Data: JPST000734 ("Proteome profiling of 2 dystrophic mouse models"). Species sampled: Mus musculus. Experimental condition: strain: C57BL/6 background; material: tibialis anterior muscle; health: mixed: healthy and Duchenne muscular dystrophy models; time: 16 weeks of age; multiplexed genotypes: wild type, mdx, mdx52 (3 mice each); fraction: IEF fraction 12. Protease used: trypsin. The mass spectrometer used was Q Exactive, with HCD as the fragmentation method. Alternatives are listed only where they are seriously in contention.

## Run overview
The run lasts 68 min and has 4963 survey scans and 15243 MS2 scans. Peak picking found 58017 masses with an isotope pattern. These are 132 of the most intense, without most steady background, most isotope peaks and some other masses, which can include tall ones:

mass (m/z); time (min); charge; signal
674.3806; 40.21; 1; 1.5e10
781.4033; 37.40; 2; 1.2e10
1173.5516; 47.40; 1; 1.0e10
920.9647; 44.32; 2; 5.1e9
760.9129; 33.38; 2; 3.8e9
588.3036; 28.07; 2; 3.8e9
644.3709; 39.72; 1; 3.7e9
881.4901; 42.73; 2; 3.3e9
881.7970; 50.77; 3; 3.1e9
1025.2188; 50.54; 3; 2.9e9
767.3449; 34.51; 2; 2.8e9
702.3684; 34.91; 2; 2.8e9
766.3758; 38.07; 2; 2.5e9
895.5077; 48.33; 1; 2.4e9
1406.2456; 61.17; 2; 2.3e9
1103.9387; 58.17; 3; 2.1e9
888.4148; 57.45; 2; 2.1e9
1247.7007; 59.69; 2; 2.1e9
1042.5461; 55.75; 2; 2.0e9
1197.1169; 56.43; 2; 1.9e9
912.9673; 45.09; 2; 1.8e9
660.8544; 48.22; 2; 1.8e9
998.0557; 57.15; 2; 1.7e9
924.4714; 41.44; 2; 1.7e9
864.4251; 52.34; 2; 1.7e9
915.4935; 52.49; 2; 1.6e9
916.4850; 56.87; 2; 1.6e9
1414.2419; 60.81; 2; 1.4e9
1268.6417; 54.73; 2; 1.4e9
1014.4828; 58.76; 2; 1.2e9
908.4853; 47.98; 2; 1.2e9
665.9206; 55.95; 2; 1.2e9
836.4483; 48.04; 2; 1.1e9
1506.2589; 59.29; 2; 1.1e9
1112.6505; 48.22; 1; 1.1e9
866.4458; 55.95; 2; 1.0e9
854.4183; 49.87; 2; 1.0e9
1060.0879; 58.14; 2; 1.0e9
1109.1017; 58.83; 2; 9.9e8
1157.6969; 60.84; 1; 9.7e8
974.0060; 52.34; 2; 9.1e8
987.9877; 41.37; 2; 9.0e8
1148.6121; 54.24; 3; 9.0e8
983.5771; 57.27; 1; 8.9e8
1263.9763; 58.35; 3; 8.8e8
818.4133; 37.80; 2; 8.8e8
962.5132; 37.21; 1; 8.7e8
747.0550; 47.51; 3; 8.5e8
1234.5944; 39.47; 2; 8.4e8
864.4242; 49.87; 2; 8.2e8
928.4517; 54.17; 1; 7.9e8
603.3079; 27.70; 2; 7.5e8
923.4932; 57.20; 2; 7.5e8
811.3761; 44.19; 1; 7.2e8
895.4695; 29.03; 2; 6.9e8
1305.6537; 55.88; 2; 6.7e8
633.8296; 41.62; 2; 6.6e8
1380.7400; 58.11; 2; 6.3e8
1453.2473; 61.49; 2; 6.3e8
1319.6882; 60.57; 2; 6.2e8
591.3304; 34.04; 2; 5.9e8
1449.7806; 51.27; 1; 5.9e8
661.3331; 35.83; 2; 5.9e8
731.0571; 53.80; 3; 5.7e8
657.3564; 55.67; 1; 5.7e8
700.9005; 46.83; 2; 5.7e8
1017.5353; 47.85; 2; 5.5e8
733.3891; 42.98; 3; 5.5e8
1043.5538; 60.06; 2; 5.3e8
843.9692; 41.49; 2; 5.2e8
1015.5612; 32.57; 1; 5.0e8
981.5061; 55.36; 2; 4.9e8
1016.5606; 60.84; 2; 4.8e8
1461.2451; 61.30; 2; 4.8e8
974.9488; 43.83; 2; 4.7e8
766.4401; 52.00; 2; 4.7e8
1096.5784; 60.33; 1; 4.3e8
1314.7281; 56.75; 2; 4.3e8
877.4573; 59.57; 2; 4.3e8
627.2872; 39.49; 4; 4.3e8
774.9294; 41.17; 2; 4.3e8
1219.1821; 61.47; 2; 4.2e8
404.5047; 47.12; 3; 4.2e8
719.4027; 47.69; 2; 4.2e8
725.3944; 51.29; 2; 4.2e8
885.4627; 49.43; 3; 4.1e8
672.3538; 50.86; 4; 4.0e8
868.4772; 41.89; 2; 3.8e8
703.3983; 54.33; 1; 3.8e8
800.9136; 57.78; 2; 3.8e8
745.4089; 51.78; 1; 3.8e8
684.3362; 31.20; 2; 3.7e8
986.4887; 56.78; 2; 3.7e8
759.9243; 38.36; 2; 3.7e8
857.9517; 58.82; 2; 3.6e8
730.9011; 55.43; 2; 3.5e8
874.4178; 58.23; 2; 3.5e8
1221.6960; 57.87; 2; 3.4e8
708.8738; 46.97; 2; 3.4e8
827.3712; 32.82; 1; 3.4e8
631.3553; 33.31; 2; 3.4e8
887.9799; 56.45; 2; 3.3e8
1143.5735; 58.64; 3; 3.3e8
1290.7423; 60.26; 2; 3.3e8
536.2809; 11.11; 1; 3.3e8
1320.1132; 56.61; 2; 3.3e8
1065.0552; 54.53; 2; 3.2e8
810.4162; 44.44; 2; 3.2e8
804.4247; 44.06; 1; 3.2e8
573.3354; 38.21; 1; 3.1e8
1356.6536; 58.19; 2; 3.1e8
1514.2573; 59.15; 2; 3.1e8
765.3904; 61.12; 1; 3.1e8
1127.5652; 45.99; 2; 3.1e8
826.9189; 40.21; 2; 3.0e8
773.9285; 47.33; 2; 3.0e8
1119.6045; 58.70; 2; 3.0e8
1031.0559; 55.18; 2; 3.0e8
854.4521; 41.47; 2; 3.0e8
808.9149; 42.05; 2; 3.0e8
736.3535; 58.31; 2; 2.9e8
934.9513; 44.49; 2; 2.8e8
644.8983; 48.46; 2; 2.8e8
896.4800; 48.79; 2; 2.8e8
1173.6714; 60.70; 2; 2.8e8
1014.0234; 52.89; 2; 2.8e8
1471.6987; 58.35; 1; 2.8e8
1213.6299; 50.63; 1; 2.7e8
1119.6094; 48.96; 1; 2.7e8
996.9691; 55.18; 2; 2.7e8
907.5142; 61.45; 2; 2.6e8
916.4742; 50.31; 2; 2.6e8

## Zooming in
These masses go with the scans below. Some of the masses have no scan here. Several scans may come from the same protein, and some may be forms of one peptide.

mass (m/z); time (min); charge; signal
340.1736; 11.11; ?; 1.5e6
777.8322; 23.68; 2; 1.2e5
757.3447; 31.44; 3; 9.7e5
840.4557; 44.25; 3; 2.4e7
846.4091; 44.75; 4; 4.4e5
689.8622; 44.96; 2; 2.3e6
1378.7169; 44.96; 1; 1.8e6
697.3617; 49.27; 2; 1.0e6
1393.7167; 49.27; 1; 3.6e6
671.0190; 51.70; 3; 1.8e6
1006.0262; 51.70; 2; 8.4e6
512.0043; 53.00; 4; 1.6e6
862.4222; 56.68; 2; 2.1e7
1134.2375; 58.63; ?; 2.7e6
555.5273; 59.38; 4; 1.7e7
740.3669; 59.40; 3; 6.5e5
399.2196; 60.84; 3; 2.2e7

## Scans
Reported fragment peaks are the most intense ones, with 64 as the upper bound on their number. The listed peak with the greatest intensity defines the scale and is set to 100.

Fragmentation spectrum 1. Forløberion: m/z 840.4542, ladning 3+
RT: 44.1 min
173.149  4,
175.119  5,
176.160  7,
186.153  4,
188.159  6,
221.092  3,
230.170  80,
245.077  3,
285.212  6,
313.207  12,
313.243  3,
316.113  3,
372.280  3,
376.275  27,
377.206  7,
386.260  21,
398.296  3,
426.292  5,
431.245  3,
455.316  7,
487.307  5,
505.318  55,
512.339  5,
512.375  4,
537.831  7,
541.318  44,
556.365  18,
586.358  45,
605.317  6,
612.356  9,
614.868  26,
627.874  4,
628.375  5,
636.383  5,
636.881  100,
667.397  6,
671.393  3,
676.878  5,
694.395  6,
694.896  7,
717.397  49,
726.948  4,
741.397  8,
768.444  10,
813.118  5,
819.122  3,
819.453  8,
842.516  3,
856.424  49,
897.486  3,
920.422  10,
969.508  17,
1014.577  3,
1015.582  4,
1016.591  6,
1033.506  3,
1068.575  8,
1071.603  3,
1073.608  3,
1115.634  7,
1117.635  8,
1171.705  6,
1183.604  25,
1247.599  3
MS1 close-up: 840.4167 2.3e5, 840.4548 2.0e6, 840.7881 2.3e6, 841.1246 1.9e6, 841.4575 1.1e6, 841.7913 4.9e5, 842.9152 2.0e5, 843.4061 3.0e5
Best match: [TMT6plex]-M[Oxidation]LDAEDIVN[Deamidated]TPK[TMT6plex]PDEK[TMT6plex], 0.99
Source protein: Alpha-actinin-3 (Actn3, O88990)
Matched peaks:
636.881,y7++
230.170,whole tag
505.318,y2
717.397,y4
856.424,b6-CH4SO
586.358,y6++
541.318,b3-CH4SO
376.275,y1
1183.604,b9-CH4SO
556.365,int TPK[TMT6plex]
969.508,b7-CH4SO
920.422,b6
612.356,b4-CH4SO
819.453,precursor-CH4SO+++ 13C
741.397,b5-CH4SO
1068.575,b8-CH4SO
377.206,b1
455.316,int PK[TMT6plex]
694.896,y8++ 13C
537.831,y5++
667.397,int PK[TMT6plex]PD
1171.705,y6
694.395,y8++
605.317,b3
487.307,y2-H2O
426.292,b2-CH4SO
628.375,y7-H2O++ 13C
627.874,y7-H2O++
1033.506,b7
245.077,int ED
819.122,precursor-CH4SO+++
316.113,int DAE
671.393,int N[Deamidated]TPK[TMT6plex]
1247.599,b9

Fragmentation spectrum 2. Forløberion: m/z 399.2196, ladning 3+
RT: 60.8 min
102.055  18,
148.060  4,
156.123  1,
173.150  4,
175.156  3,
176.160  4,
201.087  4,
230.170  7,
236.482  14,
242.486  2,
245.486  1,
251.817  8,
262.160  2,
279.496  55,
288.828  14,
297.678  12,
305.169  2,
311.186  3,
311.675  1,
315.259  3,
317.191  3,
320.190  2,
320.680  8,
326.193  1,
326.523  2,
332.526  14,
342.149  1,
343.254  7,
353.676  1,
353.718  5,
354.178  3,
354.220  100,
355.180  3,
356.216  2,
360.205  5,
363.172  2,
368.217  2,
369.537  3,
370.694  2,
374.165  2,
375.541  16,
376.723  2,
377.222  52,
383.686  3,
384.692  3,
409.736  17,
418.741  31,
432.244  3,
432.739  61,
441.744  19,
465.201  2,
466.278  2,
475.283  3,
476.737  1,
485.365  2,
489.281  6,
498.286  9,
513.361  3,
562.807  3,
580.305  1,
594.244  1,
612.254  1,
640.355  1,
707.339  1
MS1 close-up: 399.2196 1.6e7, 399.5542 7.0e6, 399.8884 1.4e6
Best match: [TMT6plex]-LGLALELEA with a calcium ion in place of two protons (+37.947 Da); the site is not settled, 0.40
Source protein: Non-selective voltage-gated ion channel VDAC2 (Vdac2, Q60930), if the peptide is right
Matched peaks:
102.055,immonium E
230.170,whole tag
343.254,b1
201.087,y2-H2O
513.361,b3
315.259,a1
485.365,a3
594.244,y5-H2O
612.254,y5

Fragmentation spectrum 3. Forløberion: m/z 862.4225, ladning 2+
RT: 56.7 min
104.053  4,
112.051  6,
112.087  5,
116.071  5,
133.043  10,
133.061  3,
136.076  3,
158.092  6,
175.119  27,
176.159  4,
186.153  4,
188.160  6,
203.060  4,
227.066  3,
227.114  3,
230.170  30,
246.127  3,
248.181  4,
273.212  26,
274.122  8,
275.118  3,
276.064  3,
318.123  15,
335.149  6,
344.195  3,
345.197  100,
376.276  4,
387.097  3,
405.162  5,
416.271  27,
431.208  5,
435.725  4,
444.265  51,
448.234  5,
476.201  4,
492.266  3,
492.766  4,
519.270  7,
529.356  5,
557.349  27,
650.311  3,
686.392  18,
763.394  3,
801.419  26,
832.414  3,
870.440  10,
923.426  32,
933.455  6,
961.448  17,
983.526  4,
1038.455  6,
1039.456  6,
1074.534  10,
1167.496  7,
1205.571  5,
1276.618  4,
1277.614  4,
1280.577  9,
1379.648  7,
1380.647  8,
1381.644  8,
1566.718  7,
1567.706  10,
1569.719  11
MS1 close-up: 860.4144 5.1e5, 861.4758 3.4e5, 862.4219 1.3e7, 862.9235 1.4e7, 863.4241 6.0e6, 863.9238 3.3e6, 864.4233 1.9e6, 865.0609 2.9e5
Best match: [TMT6plex]-DVIEDC[Carbamidomethyl]LMALC[Carbamidomethyl]R, 0.99
Source protein: Ryanodine receptor 1 (Ryr1, E9PZQ0)
Matched peaks:
345.197,b1
444.265,b2
923.426,y7
230.170,whole tag
175.119,y1
557.349,b3
416.271,a2
801.419,b5
686.392,b4
961.448,b6
318.123,y2-NH3
1074.534,b7
133.043,immonium C(cam)
1280.577,y10
274.122,int C[Carbamidomethyl]L
1381.644,y11 13C2
1380.647,y11 13C
1167.496,y9
1379.648,y11
519.270,y4
1039.456,y8 13C
335.149,y2
1038.455,y8
158.092,y1-NH3
933.455,a6
112.087,immonium R-NH3
431.208,y3-NH3
529.356,a3
1205.571,b8
405.162,int C[Carbamidomethyl]LM
448.234,y3
476.201,int C[Carbamidomethyl]LMA
104.053,immonium M
1277.614,b9 13C
1276.618,b9
650.311,y5
246.127,int C[Carbamidomethyl]L-CO
276.064,int DC[Carbamidomethyl]
763.394,y6

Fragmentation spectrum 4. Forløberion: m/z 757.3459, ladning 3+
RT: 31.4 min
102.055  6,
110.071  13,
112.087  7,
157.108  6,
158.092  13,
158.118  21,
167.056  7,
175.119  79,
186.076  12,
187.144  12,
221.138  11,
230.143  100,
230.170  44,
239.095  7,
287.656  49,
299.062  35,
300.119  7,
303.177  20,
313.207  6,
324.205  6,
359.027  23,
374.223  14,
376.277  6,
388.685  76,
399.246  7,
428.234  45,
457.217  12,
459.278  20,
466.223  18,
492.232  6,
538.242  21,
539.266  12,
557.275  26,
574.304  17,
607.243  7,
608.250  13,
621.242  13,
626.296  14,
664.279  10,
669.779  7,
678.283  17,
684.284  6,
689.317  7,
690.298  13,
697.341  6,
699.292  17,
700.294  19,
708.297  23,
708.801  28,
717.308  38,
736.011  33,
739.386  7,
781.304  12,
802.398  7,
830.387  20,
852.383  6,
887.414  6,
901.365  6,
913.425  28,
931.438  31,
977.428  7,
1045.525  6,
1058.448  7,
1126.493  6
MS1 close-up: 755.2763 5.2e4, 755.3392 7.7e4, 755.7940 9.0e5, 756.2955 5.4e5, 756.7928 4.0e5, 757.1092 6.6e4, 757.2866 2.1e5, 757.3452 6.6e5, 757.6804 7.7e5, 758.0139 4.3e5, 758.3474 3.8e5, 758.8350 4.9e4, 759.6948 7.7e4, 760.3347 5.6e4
Best match: [TMT6plex]-M[Oxidation]DEC[Carbamidomethyl]LTISPSDSDDQRR, 0.90
Source protein: Ryanodine receptor 1 (Ryr1, E9PZQ0)
Matched peaks:
230.143,y3++
175.119,y1
388.685,y6++
287.656,y4++
428.234,b2-CH4SO
230.170,whole tag
717.308,b4-CH4SO
736.011,precursor-CH4SO+++
931.438,b6-CH4SO
557.275,y4-NH3
538.242,y9++
459.278,y3
830.387,b5-CH4SO
574.304,y4
158.092,y1-NH3
781.304,b4
112.087,immonium R-NH3
1058.448,y9-NH3
977.428,b6-H2O
300.119,int PSD
492.232,b2
102.055,immonium E
157.108,y1-H2O
313.207,y2-H2O

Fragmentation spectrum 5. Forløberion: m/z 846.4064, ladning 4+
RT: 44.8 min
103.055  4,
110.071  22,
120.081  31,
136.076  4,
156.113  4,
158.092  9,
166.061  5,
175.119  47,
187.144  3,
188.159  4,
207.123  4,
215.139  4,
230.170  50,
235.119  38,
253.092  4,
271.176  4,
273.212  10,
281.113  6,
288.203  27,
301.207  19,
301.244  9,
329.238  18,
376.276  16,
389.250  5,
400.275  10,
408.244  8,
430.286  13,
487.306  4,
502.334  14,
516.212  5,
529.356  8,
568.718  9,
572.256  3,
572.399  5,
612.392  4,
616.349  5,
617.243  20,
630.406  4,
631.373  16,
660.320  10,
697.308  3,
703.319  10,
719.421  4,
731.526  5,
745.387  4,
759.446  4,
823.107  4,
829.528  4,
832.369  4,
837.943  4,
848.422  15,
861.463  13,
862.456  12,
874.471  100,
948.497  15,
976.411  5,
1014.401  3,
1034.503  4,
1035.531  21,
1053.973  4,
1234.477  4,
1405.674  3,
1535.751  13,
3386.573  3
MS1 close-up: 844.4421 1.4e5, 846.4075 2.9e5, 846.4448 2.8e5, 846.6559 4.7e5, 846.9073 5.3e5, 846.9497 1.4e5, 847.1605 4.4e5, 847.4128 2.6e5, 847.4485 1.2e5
Best match: [TMT6plex]-VTVTEDPHIDSHDNDSDIQSSTEELTLR, 0.99
Source protein: Microtubule-associated tumor suppressor 1 homolog (Mtus1, Q5HZI1)
Matched peaks:
874.471,b6
230.170,whole tag
175.119,y1
235.119,int PH
288.203,y2
110.071,immonium H
1035.531,y9
329.238,b1
631.373,y5
948.497,y8
502.334,y4
861.463,y7
430.286,b2
158.092,y1-NH3
301.244,a1
529.356,b3
389.250,y3
612.392,b4-H2O
759.446,b5
271.176,y2-NH3
630.406,b4
207.123,int PH-CO
215.139,int LT
253.092,int HD
1053.973,b17++
187.144,int LT-CO

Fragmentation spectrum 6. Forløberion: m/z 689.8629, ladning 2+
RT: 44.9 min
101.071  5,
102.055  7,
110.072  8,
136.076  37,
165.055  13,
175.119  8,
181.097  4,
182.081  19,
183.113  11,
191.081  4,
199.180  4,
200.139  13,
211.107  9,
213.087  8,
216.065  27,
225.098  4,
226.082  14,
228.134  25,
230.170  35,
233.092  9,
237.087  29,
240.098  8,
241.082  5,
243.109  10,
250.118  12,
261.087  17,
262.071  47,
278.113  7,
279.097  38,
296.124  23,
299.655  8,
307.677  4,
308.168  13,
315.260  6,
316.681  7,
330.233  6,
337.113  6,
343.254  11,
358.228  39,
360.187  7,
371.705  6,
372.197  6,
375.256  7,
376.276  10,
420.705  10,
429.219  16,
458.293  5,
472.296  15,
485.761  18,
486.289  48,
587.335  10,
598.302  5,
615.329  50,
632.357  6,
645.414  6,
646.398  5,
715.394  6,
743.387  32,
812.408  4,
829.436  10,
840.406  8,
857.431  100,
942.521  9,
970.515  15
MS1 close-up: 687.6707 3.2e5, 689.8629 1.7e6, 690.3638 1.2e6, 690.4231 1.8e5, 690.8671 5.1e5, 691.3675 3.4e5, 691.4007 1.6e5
Best match: [TMT6plex]-QQEQNIINY, 0.99
Source protein: Alpha-actinin-3 (Actn3, O88990)
Matched peaks:
857.431,b5
615.329,b3
486.289,b2
358.228,b1
279.097,y2-NH3
136.076,immonium Y
230.170,whole tag
743.387,b4
228.134,int NI
296.124,y2
182.081,y1
970.515,b6
200.139,int NI-CO
243.109,int QN
829.436,a5
587.335,a3
942.521,a6
840.406,b5-NH3
102.055,immonium E
278.113,y2-H2O
330.233,a1
715.394,a4
458.293,a2
101.071,immonium Q
598.302,b3-NH3

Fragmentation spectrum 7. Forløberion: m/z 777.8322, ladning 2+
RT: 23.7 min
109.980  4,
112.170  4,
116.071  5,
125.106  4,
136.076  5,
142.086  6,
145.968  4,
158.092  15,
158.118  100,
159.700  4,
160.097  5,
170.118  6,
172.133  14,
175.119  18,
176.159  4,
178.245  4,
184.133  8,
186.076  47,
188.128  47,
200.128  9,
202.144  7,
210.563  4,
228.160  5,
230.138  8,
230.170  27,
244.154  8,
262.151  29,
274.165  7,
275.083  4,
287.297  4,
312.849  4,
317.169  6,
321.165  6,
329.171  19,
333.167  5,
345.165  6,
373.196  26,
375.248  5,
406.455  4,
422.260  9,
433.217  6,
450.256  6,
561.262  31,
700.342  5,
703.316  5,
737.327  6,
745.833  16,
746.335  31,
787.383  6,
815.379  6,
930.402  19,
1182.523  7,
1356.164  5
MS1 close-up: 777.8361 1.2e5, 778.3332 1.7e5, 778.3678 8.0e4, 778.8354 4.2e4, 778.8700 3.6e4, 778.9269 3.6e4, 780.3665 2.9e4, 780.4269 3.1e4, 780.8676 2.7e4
Best match: [TMT6plex]-GYSYDDSM[Oxidation]ESR, 0.99
Source protein: Pre-mRNA-splicing factor CWC22 homolog (Cwc22, Q8C5N3)
Matched peaks:
561.262,y5-CH4SO
262.151,y2
230.170,whole tag
930.402,b6
175.119,y1
745.833,precursor-CH4SO++
158.092,y1-NH3
422.260,a2
450.256,b2
787.383,a5
815.379,b5
700.342,b4
136.076,immonium Y

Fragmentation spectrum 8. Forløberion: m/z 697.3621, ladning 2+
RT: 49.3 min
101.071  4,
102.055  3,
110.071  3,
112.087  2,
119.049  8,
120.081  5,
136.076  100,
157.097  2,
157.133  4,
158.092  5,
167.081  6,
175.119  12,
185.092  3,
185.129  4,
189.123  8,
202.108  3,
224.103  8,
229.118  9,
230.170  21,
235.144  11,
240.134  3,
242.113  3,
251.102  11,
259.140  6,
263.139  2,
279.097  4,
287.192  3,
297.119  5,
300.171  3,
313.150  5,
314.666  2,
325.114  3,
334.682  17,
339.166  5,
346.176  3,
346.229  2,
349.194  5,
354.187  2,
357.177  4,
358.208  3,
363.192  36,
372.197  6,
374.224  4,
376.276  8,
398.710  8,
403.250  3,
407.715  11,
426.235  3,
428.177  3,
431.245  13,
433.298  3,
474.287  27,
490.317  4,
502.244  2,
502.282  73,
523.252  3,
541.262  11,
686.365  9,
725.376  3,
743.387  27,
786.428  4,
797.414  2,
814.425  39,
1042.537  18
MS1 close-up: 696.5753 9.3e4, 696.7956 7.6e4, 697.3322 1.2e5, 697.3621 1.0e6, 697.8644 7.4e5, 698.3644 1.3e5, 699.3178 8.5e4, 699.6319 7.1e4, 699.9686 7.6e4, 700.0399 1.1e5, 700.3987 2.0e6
Best match: [TMT6plex]-GSGAPSGALDYVA, 0.99
Source protein: Alpha-actinin-3 (Actn3, O88990)
Matched peaks:
136.076,immonium Y
502.282,b4
814.425,b8
743.387,b7
474.287,a4
230.170,whole tag
1042.537,b10
431.245,b3
541.262,int PSGALD
235.144,int YV-CO
251.102,int DY-CO
686.365,b6
229.118,int LD
224.103,int PSG-H2O
189.123,y2
167.081,int PS-H2O
313.150,int SGAP
786.428,a8
279.097,int DY
374.224,b2
357.177,int GALD
157.133,int AL-CO
185.129,int AL
242.113,int PSG
287.192,b1
426.235,int PSGAL
403.250,a3
185.092,int PS
725.376,b7-H2O
346.229,a2
263.139,int YV
157.097,int PS-CO

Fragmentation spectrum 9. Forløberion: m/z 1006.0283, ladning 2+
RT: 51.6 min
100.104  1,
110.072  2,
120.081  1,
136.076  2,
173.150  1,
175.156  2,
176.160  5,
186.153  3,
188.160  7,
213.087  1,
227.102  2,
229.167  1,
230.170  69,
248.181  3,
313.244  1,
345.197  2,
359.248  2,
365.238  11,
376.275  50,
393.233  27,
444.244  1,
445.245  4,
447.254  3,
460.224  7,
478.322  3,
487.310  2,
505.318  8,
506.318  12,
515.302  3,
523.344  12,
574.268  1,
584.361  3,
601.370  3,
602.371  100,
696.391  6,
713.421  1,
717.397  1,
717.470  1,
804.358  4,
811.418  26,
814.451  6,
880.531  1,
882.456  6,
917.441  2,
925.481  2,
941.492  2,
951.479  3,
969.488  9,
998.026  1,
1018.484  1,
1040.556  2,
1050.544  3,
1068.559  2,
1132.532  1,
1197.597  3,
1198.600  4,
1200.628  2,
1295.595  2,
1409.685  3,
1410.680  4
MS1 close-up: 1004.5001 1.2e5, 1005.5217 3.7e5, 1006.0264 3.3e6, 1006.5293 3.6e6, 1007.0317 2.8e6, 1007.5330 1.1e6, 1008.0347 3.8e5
Best match: [TMT6plex]-YLW[Trp->Kynurenin]DASVEPDPEK[TMT6plex], 0.90
Source protein: NADH dehydrogenase [ubiquinone] 1 beta subcomplex subunit 7 (Ndufb7, Q9CR61)
Matched peaks:
602.371,y3
230.170,whole tag
376.275,y1
393.233,b1
811.418,b4
506.318,b2
365.238,a1
969.488,b6
505.318,y2
814.451,y5
696.391,b3
882.456,b5
1198.600,b8 13C
1410.680,b10 13C
478.322,a2
1197.597,b8
1409.685,b10
951.479,b6-H2O
1050.544,b7-H2O
584.361,y3-H2O
941.492,a6
136.076,immonium Y
1068.559,b7
487.310,y2-H2O
925.481,y6-H2O
1040.556,a7
227.102,int EP
1200.628,y9
359.248,y1-NH3
213.087,int PD
717.397,y4

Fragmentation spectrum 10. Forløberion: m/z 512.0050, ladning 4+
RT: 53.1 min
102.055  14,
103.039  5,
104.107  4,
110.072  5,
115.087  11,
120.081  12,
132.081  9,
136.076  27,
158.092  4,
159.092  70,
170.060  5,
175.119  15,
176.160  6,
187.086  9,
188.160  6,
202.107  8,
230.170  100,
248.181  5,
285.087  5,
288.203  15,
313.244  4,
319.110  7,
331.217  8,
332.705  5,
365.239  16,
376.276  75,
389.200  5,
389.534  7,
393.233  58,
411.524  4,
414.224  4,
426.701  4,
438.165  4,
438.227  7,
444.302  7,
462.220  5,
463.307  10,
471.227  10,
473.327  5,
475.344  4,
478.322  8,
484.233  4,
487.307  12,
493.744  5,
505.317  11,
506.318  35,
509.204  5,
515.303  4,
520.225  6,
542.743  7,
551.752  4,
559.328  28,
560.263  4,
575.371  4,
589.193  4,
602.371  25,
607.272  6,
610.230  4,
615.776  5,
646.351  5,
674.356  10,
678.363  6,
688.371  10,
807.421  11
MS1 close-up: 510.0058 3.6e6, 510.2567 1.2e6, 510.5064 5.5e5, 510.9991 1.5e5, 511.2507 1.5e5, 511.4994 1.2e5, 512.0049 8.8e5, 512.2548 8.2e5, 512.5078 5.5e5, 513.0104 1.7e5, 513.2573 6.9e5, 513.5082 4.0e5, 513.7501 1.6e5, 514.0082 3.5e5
Compared with scan 9, this peptide measures about 33.95 Da heavier. Recurring here: that scan's b1, b2, y1, y2 and y3.
Best match: [TMT6plex]-YLWDASVEPDPEK[TMT6plex] plus a calcium ion in place of two protons (+37.947 Da), site not determined, 0.90
Source protein: NADH dehydrogenase [ubiquinone] 1 beta subcomplex subunit 7 (Ndufb7, Q9CR61)
Matched peaks:
230.170,whole tag
376.276,y1
159.092,immonium W
393.233,b1
506.318,b2
136.076,immonium Y
602.371,y3
365.239,a1
102.055,immonium E
487.307,y2-H2O
807.421,b4
505.317,y2
478.322,a2
426.701,y5++

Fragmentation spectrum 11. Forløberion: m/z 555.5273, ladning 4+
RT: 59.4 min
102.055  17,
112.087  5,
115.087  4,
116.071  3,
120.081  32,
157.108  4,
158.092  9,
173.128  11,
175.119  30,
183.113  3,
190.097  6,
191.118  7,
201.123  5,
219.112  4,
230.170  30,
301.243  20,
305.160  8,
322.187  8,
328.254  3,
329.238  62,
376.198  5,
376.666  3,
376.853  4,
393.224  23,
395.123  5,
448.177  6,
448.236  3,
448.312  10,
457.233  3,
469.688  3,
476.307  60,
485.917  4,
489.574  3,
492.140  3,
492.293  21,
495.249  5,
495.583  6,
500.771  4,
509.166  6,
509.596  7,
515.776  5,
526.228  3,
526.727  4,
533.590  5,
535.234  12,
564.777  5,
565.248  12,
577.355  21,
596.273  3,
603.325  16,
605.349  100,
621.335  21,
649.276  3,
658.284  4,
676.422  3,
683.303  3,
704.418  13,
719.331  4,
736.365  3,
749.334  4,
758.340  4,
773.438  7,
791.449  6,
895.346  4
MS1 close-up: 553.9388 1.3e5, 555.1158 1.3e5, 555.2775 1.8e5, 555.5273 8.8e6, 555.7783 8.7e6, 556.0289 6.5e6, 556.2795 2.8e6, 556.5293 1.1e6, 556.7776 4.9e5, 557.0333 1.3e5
Best match: [TMT6plex]-VFEVSLADLQNDEVAFR plus a calcium ion in place of two protons (+37.947 Da), site not determined, 0.90
Source protein: Small ribosomal subunit protein eS1 (Rps3a, P97351)
Matched peaks:
605.349,b3
329.238,b1
476.307,b2
120.081,immonium F
230.170,whole tag
175.119,y1
393.224,y3
621.335,y5
492.293,y4
577.355,a3
301.243,a1
102.055,immonium E
603.325,y5-H2O
704.418,b4
173.128,int SL-CO
448.312,a2
158.092,y1-NH3
305.160,y2-NH3
322.187,y2
191.118,int AF-CO
773.438,b5-H2O
791.449,b5
509.166,int D[Cation:Ca]LQN
201.123,int SL
395.123,int D[Cation:Ca]LQ
376.198,y3-NH3
112.087,immonium R-NH3
658.284,y11++
758.340,y13++
719.331,y6-NH3
219.112,int AF
157.108,y1-H2O
749.334,y13-H2O++
649.276,y11-H2O++
183.113,int SL-H2O
676.422,a4
736.365,y6

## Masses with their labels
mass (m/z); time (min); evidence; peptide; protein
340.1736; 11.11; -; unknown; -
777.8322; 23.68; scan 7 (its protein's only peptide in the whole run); [TMT6plex]-GYSYDDSM[Oxidation]ESR; Cwc22 (rests on one peptide)
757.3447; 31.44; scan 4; [TMT6plex]-M[Oxidation]DEC[Carbamidomethyl]LTISPSDSDDQRR; Ryr1
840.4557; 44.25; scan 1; [TMT6plex]-M[Oxidation]LDAEDIVN[Deamidated]TPK[TMT6plex]PDEK[TMT6plex]; Actn3
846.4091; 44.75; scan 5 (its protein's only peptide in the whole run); [TMT6plex]-VTVTEDPHIDSHDNDSDIQSSTEELTLR; Mtus1 (rests on one peptide)
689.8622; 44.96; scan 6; [TMT6plex]-QQEQNIINY; Actn3
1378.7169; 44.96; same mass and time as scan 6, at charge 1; [TMT6plex]-QQEQNIINY; Actn3
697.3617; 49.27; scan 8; [TMT6plex]-GSGAPSGALDYVA; Actn3
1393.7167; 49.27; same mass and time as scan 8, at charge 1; [TMT6plex]-GSGAPSGALDYVA; Actn3
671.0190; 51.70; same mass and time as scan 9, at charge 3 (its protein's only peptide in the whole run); [TMT6plex]-YLW[Trp->Kynurenin]DASVEPDPEK[TMT6plex]; Ndufb7 (rests on one peptide)
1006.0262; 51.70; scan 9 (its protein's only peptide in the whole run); [TMT6plex]-YLW[Trp->Kynurenin]DASVEPDPEK[TMT6plex]; Ndufb7 (rests on one peptide)
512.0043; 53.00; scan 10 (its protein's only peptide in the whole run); [TMT6plex]-YLWDASVEPDPEK[TMT6plex] plus a calcium ion in place of two protons (+37.947 Da), site not determined; Ndufb7 (rests on one peptide)
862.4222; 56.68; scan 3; [TMT6plex]-DVIEDC[Carbamidomethyl]LMALC[Carbamidomethyl]R; Ryr1
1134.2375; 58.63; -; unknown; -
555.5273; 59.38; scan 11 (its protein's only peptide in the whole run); [TMT6plex]-VFEVSLADLQNDEVAFR plus a calcium ion in place of two protons (+37.947 Da), site not determined; Rps3a (rests on one peptide)
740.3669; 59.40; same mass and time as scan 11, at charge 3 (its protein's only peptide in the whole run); [TMT6plex]-VFEVSLADLQNDEVAFR plus a calcium ion in place of two protons (+37.947 Da), site not determined; Rps3a (rests on one peptide)
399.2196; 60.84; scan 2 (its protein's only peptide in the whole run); [TMT6plex]-LGLALELEA, carrying a calcium ion in place of two protons (+37.947 Da) at an undetermined site (only a guess); Vdac2, if the peptide is right (rests on one peptide)

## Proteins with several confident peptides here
- Scans 1, 6 and 8: 3 peptides of Alpha-actinin-3 (Actn3, O88990). These scans cover residues 234-249, 686-694 and 877-889 of its 900 residues.
- Scans 3 and 4: 2 peptides of Ryanodine receptor 1 (Ryr1, E9PZQ0). These scans cover residues 228-244 and 2602-2613 of its 5035 residues.